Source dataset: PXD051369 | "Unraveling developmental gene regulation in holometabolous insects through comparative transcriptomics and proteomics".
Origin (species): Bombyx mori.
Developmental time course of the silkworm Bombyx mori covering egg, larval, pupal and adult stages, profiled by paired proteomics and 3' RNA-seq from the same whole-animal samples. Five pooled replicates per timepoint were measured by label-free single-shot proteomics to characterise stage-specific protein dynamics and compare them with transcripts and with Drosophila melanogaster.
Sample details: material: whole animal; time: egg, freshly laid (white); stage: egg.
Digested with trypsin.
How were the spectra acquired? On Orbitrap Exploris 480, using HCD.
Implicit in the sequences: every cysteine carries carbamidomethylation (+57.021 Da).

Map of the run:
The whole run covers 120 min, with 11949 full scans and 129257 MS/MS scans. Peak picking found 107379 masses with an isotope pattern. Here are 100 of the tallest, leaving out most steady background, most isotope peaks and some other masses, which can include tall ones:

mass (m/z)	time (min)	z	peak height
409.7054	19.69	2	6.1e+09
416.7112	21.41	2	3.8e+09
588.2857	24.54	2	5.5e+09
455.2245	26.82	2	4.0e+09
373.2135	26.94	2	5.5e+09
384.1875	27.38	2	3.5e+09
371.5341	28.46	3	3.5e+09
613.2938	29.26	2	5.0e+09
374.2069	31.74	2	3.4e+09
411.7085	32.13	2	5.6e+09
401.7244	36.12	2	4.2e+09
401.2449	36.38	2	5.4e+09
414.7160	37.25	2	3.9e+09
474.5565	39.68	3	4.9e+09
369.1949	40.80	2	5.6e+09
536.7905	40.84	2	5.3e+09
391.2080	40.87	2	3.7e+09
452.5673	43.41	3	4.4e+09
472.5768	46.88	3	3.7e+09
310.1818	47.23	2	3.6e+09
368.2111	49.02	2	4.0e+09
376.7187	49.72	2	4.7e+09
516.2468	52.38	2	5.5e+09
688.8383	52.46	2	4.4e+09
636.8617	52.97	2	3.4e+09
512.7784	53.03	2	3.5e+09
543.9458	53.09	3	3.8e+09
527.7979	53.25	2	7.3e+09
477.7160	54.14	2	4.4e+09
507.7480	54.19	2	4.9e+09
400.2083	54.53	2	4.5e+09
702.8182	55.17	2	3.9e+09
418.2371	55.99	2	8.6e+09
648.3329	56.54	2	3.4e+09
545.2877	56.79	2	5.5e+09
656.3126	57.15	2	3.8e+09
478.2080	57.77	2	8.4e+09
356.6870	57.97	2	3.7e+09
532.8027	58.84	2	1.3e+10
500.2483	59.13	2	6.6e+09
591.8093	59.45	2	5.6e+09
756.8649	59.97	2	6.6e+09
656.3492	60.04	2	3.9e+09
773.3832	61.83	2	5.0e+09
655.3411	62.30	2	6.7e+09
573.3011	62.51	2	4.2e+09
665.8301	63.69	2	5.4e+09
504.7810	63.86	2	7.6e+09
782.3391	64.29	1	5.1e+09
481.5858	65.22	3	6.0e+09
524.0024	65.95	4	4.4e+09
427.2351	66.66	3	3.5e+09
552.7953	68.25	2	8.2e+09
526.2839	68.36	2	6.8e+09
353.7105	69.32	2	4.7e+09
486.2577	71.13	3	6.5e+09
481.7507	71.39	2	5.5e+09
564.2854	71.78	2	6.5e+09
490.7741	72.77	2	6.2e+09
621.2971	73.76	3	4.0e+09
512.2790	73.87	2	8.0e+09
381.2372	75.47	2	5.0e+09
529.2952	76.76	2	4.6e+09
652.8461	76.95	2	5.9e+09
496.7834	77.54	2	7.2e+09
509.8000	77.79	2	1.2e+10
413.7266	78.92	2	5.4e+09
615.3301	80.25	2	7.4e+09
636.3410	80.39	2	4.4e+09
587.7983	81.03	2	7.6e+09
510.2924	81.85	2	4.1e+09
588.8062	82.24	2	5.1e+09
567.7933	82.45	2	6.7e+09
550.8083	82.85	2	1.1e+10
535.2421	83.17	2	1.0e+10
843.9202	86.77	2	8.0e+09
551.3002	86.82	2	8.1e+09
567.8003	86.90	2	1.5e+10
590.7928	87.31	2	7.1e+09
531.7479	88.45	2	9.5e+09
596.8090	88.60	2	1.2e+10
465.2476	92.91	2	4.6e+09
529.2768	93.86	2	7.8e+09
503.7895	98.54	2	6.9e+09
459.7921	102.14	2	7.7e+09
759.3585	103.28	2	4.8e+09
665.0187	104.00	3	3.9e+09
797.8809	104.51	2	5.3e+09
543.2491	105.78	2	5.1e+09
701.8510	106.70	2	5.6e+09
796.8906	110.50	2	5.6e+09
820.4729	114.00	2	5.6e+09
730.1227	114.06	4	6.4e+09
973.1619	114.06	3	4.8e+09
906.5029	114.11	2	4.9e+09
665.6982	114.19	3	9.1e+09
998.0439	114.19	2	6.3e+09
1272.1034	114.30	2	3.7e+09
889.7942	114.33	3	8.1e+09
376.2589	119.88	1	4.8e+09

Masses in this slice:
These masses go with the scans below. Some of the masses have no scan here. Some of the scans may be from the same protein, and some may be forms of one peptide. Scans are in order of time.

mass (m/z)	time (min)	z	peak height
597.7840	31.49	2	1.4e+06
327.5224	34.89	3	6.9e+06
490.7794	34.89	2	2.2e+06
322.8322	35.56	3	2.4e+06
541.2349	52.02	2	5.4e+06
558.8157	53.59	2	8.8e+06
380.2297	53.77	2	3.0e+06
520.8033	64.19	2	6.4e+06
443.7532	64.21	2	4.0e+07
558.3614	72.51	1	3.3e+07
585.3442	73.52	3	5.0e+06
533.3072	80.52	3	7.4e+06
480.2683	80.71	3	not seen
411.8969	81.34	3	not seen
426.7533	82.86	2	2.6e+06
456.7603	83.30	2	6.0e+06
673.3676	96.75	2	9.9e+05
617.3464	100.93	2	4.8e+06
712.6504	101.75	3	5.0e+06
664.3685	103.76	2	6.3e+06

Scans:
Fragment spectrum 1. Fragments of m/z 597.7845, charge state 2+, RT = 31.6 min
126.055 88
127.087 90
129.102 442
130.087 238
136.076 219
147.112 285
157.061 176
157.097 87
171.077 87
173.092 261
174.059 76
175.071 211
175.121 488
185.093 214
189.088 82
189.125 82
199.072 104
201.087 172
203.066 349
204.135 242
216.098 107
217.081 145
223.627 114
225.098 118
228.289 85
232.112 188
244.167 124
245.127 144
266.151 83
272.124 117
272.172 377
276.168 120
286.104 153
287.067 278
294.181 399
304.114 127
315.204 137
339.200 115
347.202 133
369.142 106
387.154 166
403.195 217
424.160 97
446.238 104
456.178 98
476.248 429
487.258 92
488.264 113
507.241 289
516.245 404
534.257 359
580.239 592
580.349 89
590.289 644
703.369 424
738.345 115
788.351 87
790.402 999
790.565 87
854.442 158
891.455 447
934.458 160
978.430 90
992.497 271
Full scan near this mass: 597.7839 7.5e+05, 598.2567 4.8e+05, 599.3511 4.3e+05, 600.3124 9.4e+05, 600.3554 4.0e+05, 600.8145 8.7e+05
Peptide call: SDTTSINEATR
Conf.: 99%
From: RB1-inducible coiled-coil protein 1 (A0A8R1WLV0)
Peak annotations: 790.40 y7, 590.29 y5, 175.12 y1, 891.46 y8, 476.25 y4, 703.37 y6, 203.07 b2, 992.50 y9, 175.07 a2, 387.15 b4-H2O, 286.10 b3-H2O, 347.20 y3, 304.11 b3, 276.17 y2, 446.24 y8++

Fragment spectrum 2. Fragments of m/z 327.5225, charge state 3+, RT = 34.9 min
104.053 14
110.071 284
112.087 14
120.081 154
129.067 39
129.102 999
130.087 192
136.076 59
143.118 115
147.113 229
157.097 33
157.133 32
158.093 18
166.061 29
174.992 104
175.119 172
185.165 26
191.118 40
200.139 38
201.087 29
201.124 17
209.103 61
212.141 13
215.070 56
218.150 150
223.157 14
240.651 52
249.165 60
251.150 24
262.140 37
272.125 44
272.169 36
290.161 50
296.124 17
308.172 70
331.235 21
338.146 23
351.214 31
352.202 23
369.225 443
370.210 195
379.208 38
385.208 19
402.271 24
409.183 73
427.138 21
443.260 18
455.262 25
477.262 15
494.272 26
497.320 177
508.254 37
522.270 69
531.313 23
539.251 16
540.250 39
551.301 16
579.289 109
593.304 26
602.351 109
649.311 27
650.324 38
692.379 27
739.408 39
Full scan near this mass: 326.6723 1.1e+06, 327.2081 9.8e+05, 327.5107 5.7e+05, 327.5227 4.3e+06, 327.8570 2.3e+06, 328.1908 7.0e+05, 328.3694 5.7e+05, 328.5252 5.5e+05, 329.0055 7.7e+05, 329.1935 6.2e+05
Peptide call: AGIHAEAIAK
Conf.: 99%
From: Tumor suppressor candidate 3 (A0A8R2M0A9)
Peak annotations: 129.10 y1-H2O, 110.07 imm. H, 147.11 y1, 370.21 y7++, 130.09 y1-NH3, 218.15 y2, 602.35 y6, 579.29 b6, 409.18 int HAEA, 308.17 int GIH, 272.13 int AEA, 739.41 y7, 129.07 b2, 379.21 b4, 650.32 b7, 200.14 y2-H2O, 351.21 a4, 455.26 y9++, 402.27 y4, 531.31 y5, 338.15 int HAE, 331.24 y3, 385.21 int AEAI, 201.12 y2-NH3

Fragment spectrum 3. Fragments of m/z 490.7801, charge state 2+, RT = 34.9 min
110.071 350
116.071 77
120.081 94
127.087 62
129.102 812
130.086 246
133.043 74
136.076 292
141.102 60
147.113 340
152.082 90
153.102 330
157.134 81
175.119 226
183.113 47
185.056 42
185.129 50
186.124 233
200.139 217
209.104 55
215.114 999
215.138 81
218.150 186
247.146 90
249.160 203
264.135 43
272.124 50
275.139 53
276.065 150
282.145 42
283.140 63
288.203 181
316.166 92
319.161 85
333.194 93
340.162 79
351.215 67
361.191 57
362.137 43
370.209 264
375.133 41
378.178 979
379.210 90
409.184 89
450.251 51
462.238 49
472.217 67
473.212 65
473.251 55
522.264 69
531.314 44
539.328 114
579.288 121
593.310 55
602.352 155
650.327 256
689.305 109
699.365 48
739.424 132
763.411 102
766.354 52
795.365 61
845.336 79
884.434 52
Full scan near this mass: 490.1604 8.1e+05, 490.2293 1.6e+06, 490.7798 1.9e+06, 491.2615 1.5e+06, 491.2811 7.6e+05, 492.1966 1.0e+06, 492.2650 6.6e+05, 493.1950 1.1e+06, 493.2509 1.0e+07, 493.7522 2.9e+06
Same neutral mass as scan 2, in a different charge state and at about the same time. Recurring here: that scan's b4, b6, b7, y1, y2, y5, y6 and y7++.
Peptide call: AGIHAEAIAK
Conf.: 99%
From: Tumor suppressor candidate 3 (A0A8R2M0A9)
Peak annotations: 129.10 y1-H2O, 110.07 imm. H, 147.11 y1, 370.21 y7++, 650.33 b7, 130.09 y1-NH3, 200.14 y2-H2O, 218.15 y2, 602.35 y6, 579.29 b6, 763.41 b8, 379.21 b4, 409.18 int HAEA, 351.22 a4, 450.25 b5, 272.12 int AEA, 531.31 y5

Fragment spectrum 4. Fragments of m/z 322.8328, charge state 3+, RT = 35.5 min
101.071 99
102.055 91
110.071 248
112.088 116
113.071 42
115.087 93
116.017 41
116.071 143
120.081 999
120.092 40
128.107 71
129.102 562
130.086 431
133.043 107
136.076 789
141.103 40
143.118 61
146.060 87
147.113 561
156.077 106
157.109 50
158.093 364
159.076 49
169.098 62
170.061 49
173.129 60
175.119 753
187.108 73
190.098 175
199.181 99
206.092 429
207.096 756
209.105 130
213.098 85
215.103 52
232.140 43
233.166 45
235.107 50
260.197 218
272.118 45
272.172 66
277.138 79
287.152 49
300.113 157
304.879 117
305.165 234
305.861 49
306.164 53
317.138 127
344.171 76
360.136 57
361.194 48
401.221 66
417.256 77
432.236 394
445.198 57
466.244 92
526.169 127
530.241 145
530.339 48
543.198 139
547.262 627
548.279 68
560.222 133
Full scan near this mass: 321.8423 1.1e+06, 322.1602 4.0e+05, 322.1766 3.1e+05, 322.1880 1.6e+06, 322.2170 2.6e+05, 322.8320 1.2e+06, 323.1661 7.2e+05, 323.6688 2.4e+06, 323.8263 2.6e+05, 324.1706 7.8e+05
Peptide call: CRQDFLK
Conf.: 98%
From: Large ribosomal subunit protein eL21 (RpL21, Q5UAR8)
Peak annotations: 120.08 imm. F, 547.26 int RQDF, 129.10 y1-H2O, 147.11 y1, 130.09 y1-NH3, 260.20 y2, 300.11 b2-NH3, 543.20 b4-NH3, 560.22 b4, 317.14 b2, 112.09 imm. R-NH3, 133.04 a1, 101.07 imm. Q, 445.20 b3

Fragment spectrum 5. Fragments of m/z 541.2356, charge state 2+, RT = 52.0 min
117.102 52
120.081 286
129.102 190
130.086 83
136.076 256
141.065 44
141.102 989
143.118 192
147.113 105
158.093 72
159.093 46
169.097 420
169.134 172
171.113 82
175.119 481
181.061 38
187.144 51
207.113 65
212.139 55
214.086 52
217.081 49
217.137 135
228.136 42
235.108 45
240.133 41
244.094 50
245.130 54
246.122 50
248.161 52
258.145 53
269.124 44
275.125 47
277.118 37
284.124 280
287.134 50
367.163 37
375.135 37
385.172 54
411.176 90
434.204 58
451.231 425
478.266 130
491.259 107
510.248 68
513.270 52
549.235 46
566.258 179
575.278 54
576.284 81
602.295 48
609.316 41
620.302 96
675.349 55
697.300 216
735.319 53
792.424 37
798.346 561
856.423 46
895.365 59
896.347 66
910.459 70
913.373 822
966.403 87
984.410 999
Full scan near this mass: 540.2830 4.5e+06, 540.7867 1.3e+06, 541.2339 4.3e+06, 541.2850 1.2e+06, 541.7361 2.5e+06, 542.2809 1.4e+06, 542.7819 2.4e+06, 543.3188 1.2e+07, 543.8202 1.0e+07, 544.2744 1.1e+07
Peptide call: PADTMDFER
Conf.: 99%
From: Tumor suppressor candidate 3 (A0A8R2M0A9)
Peak annotations: 984.41 y8, 141.10 a2, 913.37 y7, 798.35 y6, 175.12 y1, 451.23 y3, 169.10 b2, 120.08 imm. F, 284.12 b3, 697.30 y5, 566.26 y4, 966.40 y8-H2O, 158.09 y1-NH3, 896.35 y7-NH3, 895.37 y7-H2O, 434.20 y3-NH3, 385.17 b4, 287.13 y2-NH3, 217.08 int DT, 549.24 y4-NH3, 277.12 int FE, 367.16 b4-H2O

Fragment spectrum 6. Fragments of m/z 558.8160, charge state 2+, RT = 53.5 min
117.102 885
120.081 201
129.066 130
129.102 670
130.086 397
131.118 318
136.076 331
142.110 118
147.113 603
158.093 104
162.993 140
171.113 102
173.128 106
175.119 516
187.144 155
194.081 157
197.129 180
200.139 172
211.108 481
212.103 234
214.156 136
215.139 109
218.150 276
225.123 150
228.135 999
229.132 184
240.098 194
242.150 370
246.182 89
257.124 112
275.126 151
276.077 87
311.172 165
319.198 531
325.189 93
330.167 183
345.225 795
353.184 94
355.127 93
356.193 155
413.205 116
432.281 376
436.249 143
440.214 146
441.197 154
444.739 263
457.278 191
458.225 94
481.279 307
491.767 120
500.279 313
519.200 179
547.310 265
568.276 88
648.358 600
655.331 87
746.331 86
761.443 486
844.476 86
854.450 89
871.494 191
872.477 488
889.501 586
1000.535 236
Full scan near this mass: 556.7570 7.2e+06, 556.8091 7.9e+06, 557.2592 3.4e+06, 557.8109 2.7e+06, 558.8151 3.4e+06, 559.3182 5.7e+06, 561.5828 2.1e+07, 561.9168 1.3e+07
Peptide call: VQQLTDITAK
Conf.: 99%
From: Tumor suppressor candidate 3 (A0A8R2M0A9)
Peak annotations: 228.14 b2, 129.10 y1-H2O, 147.11 y1, 648.36 y6, 889.50 y8, 319.20 y3, 872.48 y8-NH3, 761.44 y7, 211.11 b2-NH3, 130.09 y1-NH3, 432.28 y4, 242.15 int QL, 500.28 y9-H2O++, 218.15 y2, 547.31 y5, 1000.54 y9-NH3, 871.49 y8-H2O, 229.13 int QQ-CO, 330.17 int LTD, 197.13 int LT-H2O, 200.14 a2, 187.14 int LT-CO, 356.19 b3, 436.25 y8-H2O++, 214.16 int QL-CO, 257.12 int QQ, 215.14 int LT, 458.23 int QLTD

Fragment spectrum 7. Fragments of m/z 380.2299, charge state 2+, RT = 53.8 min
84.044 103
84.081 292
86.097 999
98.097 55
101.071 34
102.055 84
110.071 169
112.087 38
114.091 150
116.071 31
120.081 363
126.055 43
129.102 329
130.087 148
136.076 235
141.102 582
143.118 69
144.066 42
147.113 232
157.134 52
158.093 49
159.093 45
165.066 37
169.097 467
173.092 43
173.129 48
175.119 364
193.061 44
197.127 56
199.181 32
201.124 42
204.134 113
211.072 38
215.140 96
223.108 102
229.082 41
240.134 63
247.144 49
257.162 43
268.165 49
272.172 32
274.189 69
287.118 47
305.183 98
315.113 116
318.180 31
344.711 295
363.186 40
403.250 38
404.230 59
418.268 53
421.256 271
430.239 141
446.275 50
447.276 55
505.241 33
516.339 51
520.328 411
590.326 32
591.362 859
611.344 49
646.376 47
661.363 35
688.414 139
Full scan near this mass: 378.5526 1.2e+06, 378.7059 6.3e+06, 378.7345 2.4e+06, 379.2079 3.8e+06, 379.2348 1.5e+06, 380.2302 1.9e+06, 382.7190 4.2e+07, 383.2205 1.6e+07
Peptide call: APAVFVR
Conf.: 99%
From: RB1-inducible coiled-coil protein 1 (A0A8R1WLV0)
Peak annotations: 591.36 y5, 141.10 a2, 169.10 b2, 520.33 y4, 175.12 y1, 120.08 imm. F, 344.71 y6++, 421.26 y3, 688.41 y6, 274.19 y2, 240.13 b3, 404.23 y3-NH3, 268.17 int PAV, 247.14 int VF, 158.09 y1-NH3, 257.16 y2-NH3, 112.09 imm. R-NH3, 318.18 int AVF

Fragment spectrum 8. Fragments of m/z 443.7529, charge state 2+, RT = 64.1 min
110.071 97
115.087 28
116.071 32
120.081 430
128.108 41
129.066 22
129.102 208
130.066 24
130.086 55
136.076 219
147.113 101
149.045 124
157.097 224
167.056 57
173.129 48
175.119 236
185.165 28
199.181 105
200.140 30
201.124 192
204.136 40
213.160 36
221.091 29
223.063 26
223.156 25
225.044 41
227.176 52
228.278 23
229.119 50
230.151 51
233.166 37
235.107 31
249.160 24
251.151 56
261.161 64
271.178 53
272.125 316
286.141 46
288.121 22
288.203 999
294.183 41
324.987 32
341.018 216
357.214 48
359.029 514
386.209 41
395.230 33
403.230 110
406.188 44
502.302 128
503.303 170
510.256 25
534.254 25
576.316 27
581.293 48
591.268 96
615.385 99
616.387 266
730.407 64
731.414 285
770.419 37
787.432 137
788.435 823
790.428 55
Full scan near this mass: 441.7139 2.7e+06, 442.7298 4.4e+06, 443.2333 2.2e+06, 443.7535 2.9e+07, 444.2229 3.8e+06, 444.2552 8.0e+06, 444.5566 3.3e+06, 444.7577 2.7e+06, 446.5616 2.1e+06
Peptide call: VGDIVDIR
Conf.: 99%
From: Large ribosomal subunit protein eL21 (RpL21, Q5UAR8)
Peak annotations: 288.20 y2, 272.13 b3, 175.12 y1, 157.10 b2, 129.10 a2, 787.43 y7, 502.30 y4, 403.23 y3, 615.39 y5, 730.41 y6, 271.18 y2-NH3, 581.29 b6-H2O, 286.14 int GDI

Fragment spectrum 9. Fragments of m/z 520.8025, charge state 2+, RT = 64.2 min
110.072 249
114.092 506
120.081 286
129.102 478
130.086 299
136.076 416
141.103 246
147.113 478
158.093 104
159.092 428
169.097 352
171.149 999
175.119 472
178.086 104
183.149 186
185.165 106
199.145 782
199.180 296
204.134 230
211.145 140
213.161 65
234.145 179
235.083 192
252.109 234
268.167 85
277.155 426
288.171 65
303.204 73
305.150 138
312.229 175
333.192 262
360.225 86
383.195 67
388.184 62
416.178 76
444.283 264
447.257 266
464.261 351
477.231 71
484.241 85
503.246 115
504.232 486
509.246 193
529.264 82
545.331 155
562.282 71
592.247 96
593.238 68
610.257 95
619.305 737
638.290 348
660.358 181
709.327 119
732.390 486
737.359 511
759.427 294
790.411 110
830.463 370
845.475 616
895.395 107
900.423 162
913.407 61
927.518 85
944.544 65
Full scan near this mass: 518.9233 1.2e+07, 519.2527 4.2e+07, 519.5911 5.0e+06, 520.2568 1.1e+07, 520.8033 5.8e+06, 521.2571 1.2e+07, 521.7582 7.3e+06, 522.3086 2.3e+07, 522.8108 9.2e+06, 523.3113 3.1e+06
Peptide call: LPAVDTPISK
Conf.: 99%
From: PAS domain-containing serine/threonine-protein kinase (A0A8R2LVH4)
Peak annotations: 129.10 y1-H2O, 147.11 y1, 830.46 y8, 464.26 y9++, 130.09 y1-NH3, 759.43 y7, 444.28 y4, 183.15 a2, 660.36 y6, 234.15 y2, 545.33 y5, 211.15 b2, 927.52 y9

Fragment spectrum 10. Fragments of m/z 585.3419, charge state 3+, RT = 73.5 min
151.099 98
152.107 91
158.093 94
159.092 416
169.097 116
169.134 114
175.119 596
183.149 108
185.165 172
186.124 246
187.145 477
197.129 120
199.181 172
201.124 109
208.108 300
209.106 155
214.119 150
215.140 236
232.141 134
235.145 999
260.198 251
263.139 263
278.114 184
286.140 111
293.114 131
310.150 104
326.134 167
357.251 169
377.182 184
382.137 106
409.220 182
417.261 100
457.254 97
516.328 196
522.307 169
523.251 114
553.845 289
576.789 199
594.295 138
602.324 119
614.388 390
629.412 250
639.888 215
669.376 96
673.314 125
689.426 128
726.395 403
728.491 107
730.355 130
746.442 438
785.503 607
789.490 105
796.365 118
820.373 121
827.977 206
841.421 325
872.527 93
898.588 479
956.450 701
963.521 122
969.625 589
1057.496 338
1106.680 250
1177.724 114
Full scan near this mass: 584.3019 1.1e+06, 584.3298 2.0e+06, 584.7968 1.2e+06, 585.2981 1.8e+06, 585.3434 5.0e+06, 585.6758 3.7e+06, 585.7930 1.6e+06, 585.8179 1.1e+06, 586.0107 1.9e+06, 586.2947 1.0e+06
Peptide call: VYNVTAHALGVIVNKR
Conf.: 99%
From: Large ribosomal subunit protein eL21 (RpL21, Q5UAR8)
Peak annotations: 235.15 a2, 785.50 y7, 175.12 y1, 969.63 y9, 898.59 y8, 746.44 y14++, 726.40 b14++, 553.85 y10++, 263.14 b2, 629.41 y5, 1106.68 y10, 186.12 int NV-CO, 639.89 y12++, 827.98 y15++, 516.33 y4, 377.18 b3, 278.11 int YN, 409.22 int VTAH, 209.11 int AH, 214.12 int NV, 689.43 y13++, 1177.72 y11, 201.12 int VT, 728.49 y6, 310.15 int TAH, 417.26 y3, 669.38 b13++, 158.09 y1-NH3

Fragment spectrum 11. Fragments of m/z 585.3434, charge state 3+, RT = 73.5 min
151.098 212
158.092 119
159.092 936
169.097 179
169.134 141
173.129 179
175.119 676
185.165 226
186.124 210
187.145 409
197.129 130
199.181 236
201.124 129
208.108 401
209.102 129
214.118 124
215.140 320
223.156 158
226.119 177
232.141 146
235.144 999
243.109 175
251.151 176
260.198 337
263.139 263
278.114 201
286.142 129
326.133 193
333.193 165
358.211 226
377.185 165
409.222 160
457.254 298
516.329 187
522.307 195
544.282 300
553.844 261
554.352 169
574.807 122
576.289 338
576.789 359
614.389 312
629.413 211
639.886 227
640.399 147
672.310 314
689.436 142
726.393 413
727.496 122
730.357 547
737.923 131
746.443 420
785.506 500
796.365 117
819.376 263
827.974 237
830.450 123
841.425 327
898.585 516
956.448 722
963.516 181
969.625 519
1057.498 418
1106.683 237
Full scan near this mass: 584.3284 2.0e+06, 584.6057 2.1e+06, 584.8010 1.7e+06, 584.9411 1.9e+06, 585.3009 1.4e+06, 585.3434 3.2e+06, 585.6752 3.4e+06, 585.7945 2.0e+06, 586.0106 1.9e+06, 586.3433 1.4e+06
The same precursor as scan 10 and at about the same time. Recurring here: scan 10's y7, y8, y9, y10, y10++, y12++, y14++ and y15++.
Peptide call: VYNVTAHALGVIVNKR
Conf.: 99%
From: Large ribosomal subunit protein eL21 (RpL21, Q5UAR8)
Peak annotations: 235.14 a2, 175.12 y1, 969.63 y9, 898.59 y8, 785.51 y7, 746.44 y14++, 263.14 b2, 553.84 y10++, 827.97 y15++, 1106.68 y10, 639.89 y12++, 629.41 y5, 516.33 y4, 377.19 b3, 409.22 int VTAH, 737.92 y14-NH3++, 158.09 y1-NH3

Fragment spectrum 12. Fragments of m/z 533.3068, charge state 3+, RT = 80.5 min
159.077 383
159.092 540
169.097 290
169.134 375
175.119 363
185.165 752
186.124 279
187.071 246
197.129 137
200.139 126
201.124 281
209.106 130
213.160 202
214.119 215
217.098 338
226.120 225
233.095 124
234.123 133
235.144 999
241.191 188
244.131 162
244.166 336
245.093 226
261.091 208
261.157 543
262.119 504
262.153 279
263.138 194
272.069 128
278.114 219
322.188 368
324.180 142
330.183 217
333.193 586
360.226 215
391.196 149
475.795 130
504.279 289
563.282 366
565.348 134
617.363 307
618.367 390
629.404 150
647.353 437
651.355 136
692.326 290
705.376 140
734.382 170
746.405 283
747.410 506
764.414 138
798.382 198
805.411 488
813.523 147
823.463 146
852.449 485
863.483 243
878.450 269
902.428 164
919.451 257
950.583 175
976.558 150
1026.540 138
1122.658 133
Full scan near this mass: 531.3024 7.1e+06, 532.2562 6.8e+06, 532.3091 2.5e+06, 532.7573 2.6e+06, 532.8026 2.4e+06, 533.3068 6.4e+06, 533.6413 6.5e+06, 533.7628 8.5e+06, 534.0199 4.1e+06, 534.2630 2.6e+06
Against scan 10, the neutral mass is about 156.11 Da lighter. The peaks in common include scan 10's b2. Moved by the same mass: that scan's y3 to 261.16 (y2 here), y4 to 360.23 (y3 here), y7 to 629.40 (y6 here), y9 to 813.52 (y8 here), y10 to 950.58 (y9 here).
Peptide call: VYNVTAHALGVIVNK
Conf.: 99%
From: Large ribosomal subunit protein eL21 (RpL21, Q5UAR8)
Peak annotations: 235.14 a2, 261.16 y2, 360.23 y3, 263.14 b2, 950.58 y9, 244.13 y2-NH3, 629.40 y6, 813.52 y8, 1026.54 b10, 475.80 y9++
Probable co-eluting peptide: DAMELLESR [z=2] - 175.12 y1, 187.07 b2, 262.15 y2, 391.20 y3, 504.28 y4, 617.36 y5, 746.41 y6

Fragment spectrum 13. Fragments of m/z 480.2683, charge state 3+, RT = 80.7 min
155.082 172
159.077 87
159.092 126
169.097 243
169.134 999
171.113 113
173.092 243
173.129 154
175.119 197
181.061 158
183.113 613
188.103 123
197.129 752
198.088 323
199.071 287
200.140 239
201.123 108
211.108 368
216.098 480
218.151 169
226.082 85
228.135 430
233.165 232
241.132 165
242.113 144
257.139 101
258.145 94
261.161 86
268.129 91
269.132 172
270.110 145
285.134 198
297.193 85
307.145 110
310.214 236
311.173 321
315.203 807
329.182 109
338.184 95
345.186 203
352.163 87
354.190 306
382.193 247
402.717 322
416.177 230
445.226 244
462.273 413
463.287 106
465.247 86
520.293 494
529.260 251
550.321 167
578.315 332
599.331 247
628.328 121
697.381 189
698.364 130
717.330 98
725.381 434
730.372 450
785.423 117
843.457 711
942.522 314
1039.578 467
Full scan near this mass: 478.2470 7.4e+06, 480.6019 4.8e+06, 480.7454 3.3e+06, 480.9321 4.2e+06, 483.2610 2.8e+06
Peptide call: LNTAPVIMHFPAK
Conf.: 99%
From: Tumor suppressor candidate 3 (A0A8R2M0A9)
Peak annotations: 315.20 y3, 843.46 y7, 520.29 y9++, 1039.58 y9, 730.37 y6, 725.38 int PVIMHF, 228.14 b2, 462.27 y4, 211.11 b2-NH3, 578.32 int PVIMH, 311.17 b3-H2O, 942.52 y8, 529.26 int IMHF, 382.19 int IMH, 599.33 y5, 200.14 a2, 310.21 int PVI, 416.18 int MHF, 218.15 y2, 329.18 b3, 201.12 y2-NH3, 297.19 y3-H2O

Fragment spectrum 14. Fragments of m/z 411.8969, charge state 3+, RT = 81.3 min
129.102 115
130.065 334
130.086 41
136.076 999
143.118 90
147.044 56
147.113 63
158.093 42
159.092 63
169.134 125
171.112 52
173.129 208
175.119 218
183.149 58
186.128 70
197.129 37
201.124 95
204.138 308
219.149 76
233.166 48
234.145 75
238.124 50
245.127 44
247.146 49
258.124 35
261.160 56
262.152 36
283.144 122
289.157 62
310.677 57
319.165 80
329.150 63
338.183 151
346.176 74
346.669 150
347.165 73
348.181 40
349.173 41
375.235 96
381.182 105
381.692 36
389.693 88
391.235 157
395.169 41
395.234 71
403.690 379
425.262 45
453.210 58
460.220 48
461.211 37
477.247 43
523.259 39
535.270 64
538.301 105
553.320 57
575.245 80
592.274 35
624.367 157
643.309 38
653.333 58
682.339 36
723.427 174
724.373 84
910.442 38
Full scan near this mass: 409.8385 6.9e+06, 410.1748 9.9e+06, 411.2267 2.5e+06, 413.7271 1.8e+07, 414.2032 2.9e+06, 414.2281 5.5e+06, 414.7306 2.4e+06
Peptide call: YFSIVAQLHR
Conf.: 99%
From: RB1-inducible coiled-coil protein 1 (A0A8R1WLV0)
Peak annotations: 136.08 imm. Y, 175.12 y1, 723.43 y6, 283.14 a2, 553.32 y4, 425.26 y3, 158.09 y1-NH3

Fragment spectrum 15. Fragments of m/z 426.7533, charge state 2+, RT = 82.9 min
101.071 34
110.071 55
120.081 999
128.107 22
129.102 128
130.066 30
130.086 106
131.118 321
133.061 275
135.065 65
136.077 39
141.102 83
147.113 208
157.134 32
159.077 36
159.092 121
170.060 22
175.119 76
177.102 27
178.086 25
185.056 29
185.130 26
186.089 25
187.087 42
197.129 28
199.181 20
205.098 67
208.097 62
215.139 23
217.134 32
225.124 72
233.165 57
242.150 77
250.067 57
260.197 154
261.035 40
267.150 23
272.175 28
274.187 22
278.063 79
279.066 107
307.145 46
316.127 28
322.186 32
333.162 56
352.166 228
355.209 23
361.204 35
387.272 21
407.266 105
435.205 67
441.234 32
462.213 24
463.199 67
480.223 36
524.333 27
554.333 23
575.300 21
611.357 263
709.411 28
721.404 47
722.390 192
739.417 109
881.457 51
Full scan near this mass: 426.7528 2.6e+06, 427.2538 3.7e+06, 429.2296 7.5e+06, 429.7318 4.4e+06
Peptide call: LQGFFIK
Conf.: 99%
From: RB1-inducible coiled-coil protein 1 (A0A8R1WLV0)
Peak annotations: 120.08 imm. F, 611.36 y5, 352.17 int GFF, 147.11 y1, 722.39 y6-NH3, 260.20 y2, 129.10 y1-H2O, 739.42 y6, 130.09 y1-NH3, 407.27 y3, 242.15 b2, 225.12 b2-NH3, 205.10 int GF, 480.22 int QGFF, 101.07 imm. Q, 177.10 int GF-CO, 186.09 int QG, 554.33 y4, 575.30 b5-H2O

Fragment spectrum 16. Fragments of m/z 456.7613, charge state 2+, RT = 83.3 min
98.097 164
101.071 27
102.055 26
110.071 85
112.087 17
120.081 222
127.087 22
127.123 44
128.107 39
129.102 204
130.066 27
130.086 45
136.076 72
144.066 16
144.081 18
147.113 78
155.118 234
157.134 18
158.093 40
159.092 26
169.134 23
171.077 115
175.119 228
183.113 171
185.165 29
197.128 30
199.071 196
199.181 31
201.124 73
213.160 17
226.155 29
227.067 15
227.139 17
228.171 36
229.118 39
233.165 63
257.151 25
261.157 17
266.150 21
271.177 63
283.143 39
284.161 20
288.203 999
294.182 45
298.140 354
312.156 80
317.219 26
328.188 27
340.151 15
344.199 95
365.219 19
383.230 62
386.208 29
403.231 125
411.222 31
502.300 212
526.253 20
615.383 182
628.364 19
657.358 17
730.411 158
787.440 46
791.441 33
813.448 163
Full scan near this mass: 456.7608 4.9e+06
Against scan 8, this peptide measures about 26.02 Da heavier. Recurring here: that scan's y1, y2, y3, y4, y5, y6 and y7. Moved by the same mass: that scan's b2 to 183.11, b3 to 298.14.
Peptide call: [Delta:H(2)C(2)]-VGDIVDIR
Conf.: 85%
From: Large ribosomal subunit protein eL21 (RpL21, Q5UAR8)
Peak annotations: 288.20 y2, 298.14 b3, 155.12 a2, 175.12 y1, 502.30 y4, 615.38 y5, 183.11 b2, 98.10 a1, 730.41 y6, 403.23 y3, 201.12 int DI-CO, 271.18 y2-NH3, 383.23 a4, 787.44 y7, 158.09 y1-NH3, 229.12 int DI, 411.22 b4, 386.21 y3-NH3, 185.17 int IV-CO, 328.19 int DIV, 112.09 imm. R-NH3, 213.16 int IV

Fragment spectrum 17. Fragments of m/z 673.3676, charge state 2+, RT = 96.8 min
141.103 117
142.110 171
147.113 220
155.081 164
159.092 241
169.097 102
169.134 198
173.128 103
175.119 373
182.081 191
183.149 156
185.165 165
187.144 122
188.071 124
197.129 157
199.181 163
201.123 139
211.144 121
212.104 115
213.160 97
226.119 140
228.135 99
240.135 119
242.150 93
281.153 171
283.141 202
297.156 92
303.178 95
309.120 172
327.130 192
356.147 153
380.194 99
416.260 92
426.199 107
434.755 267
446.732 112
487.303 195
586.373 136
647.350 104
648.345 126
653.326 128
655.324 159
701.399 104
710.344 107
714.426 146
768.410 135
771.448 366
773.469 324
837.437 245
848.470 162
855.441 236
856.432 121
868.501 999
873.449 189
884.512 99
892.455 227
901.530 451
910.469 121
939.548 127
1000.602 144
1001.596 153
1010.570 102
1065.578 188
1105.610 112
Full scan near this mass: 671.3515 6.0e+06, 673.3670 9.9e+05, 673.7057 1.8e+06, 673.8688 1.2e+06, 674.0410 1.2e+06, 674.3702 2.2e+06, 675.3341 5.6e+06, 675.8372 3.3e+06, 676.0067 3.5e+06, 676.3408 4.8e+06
Peptide call: EGGTVQVSLWIR with an M+1 precursor
Conf.: 85%
From: PAS domain-containing serine/threonine-protein kinase (A0A8R2LVH4)
Peak annotations: 901.53 y7, 175.12 y1, 773.47 y6, 159.09 imm. W, 327.13 b4-H2O, 1001.60 y8 isotope, 1000.60 y8, 653.33 b7-H2O, 426.20 b5-H2O, 884.51 y7-NH3

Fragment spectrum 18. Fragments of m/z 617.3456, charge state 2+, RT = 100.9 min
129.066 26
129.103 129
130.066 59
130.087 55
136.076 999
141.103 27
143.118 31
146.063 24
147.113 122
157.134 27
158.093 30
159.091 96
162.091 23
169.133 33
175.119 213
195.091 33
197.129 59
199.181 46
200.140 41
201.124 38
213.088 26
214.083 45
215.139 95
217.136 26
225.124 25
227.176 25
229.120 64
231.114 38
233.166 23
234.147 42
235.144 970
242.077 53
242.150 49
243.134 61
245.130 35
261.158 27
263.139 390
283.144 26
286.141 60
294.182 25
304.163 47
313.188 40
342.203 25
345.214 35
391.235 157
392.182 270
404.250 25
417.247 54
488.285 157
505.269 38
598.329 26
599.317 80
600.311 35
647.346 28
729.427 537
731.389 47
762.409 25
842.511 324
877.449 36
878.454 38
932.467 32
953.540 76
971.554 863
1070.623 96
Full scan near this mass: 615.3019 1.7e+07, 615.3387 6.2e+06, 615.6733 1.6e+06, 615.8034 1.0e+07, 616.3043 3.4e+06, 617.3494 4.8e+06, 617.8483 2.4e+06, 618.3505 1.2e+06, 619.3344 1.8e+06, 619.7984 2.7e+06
Peptide call: YVEILQALER
Conf.: 99%
From: RB1-inducible coiled-coil protein 1 (A0A8R1WLV0)
Peak annotations: 136.08 imm. Y, 235.14 a2, 971.55 y8, 729.43 y6, 263.14 b2, 842.51 y7, 392.18 b3, 175.12 y1, 488.29 y4, 1070.62 y9, 215.14 int EI-CO, 599.32 y5-NH3, 953.54 y8-H2O, 229.12 int VE, 243.13 int EI, 417.25 y3, 242.15 int LQ, 304.16 y2, 199.18 int IL-CO, 313.19 int LQA, 201.12 int VE-CO, 505.27 b4, 245.13 b2-H2O, 158.09 y1-NH3, 598.33 y5-H2O, 225.12 int EI-H2O, 227.18 int IL, 342.20 int VEI

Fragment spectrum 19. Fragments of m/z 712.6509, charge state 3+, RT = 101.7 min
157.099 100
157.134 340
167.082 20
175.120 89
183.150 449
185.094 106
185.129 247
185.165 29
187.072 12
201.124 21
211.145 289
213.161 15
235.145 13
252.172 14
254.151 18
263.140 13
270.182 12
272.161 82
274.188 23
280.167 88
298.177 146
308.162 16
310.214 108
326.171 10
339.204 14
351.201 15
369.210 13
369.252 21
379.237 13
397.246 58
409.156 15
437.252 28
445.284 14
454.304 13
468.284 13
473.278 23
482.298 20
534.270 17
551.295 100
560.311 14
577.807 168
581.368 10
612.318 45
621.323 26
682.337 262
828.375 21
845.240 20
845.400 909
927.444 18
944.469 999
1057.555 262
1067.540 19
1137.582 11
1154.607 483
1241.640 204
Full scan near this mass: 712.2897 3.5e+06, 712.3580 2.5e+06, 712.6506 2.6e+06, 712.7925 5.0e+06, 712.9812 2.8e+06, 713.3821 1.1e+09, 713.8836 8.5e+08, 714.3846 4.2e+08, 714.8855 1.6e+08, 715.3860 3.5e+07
Peptide call: no confident match

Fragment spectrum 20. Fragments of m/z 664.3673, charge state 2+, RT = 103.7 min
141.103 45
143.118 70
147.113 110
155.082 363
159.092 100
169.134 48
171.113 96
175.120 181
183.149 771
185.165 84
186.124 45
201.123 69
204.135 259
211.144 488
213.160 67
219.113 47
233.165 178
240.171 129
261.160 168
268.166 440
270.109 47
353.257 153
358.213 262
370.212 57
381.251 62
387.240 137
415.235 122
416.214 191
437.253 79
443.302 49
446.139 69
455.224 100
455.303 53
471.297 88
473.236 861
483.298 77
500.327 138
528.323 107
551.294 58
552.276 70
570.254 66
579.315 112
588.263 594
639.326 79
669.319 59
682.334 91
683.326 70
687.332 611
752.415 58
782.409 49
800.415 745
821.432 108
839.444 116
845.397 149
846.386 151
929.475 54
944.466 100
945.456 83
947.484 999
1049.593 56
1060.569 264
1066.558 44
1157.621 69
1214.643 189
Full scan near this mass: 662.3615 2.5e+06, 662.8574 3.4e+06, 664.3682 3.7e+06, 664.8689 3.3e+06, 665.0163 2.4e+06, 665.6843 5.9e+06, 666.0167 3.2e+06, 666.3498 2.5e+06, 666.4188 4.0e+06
Peptide call: IGPLFLVDGPDGK
Conf.: 99%
From: PAS domain-containing serine/threonine-protein kinase (A0A8R2LVH4)
Peak annotations: 947.48 y9, 473.24 y5, 183.15 int PL-CO, 800.42 y8, 687.33 y7, 588.26 y6, 211.14 int PL, 268.17 b3, 155.08 int GP, 1060.57 y10, 358.21 int PLF, 204.14 y2, 416.21 y4, 1214.64 y12, 233.17 int LF-CO, 261.16 int LF, 353.26 a4, 500.33 a5, 240.17 a3, 415.24 int GPLF, 579.32 y11++, 147.11 y1, 528.32 b5, 455.22 y5-H2O, 171.11 b2, 471.30 int PLFL, 143.12 a2, 1157.62 y11, 570.25 y6-H2O, 381.25 b4, 669.32 y7-H2O, 929.48 y9-H2O, 782.41 y8-H2O, 270.11 int DGP, 186.12 y2-H2O
Probable co-eluting peptide: IVSMHALSPIVYMNYVR [z=3] - 175.12 y1, 213.16 b2, 437.25 y3, 551.29 y4, 639.33 b6, 682.33 y5, 752.42 b7, 839.44 b8, 845.40 y6, 944.47 y7

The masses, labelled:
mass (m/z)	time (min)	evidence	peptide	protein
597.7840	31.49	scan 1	SDTTSINEATR	RB1-inducible coiled-coil protein 1 (A0A8R1WLV0)
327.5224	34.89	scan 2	AGIHAEAIAK	Tumor suppressor candidate 3 (A0A8R2M0A9)
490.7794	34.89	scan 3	AGIHAEAIAK	Tumor suppressor candidate 3 (A0A8R2M0A9)
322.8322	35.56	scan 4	CRQDFLK	RpL21
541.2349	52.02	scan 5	PADTMDFER	Tumor suppressor candidate 3 (A0A8R2M0A9)
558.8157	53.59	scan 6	VQQLTDITAK	Tumor suppressor candidate 3 (A0A8R2M0A9)
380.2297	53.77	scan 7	APAVFVR	RB1-inducible coiled-coil protein 1 (A0A8R1WLV0)
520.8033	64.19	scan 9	LPAVDTPISK	PAS domain-containing serine/threonine-protein kinase (A0A8R2LVH4)
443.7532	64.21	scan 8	VGDIVDIR	RpL21
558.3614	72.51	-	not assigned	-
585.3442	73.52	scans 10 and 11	VYNVTAHALGVIVNKR	RpL21
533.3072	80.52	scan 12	VYNVTAHALGVIVNK	RpL21
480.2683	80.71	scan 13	LNTAPVIMHFPAK	Tumor suppressor candidate 3 (A0A8R2M0A9)
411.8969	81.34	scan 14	YFSIVAQLHR	RB1-inducible coiled-coil protein 1 (A0A8R1WLV0)
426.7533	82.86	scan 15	LQGFFIK	RB1-inducible coiled-coil protein 1 (A0A8R1WLV0)
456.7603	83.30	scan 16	[Delta:H(2)C(2)]-VGDIVDIR	RpL21
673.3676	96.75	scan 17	EGGTVQVSLWIR with an M+1 precursor	PAS domain-containing serine/threonine-protein kinase (A0A8R2LVH4)
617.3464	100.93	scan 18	YVEILQALER	RB1-inducible coiled-coil protein 1 (A0A8R1WLV0)
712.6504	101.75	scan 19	not assigned	-
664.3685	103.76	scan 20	IGPLFLVDGPDGK	PAS domain-containing serine/threonine-protein kinase (A0A8R2LVH4)

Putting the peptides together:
- Scans 1, 7, 14, 15 and 18: 5 peptides of RB1-inducible coiled-coil protein 1 (A0A8R1WLV0). These scans cover residues 498-514, 699-705, 739-748 and 941-951 of its 1322 residues.
- Scans 2, 3, 5, 6 and 13: 4 peptides of Tumor suppressor candidate 3 (A0A8R2M0A9). These scans cover residues 31-40, 123-135 and 140-158 of its 332 residues.
- Scans 4, 8, 10, 11, 12 and 16: 4 peptides of Large ribosomal subunit protein eL21 (RpL21, Q5UAR8). These scans cover residues 36-43, 64-79 and 101-107 of its 159 residues.
- Scans 9, 17 and 20: 3 peptides of PAS domain-containing serine/threonine-protein kinase (A0A8R2LVH4). These scans cover residues 241-252, 317-326 and 866-878 of its 1231 residues.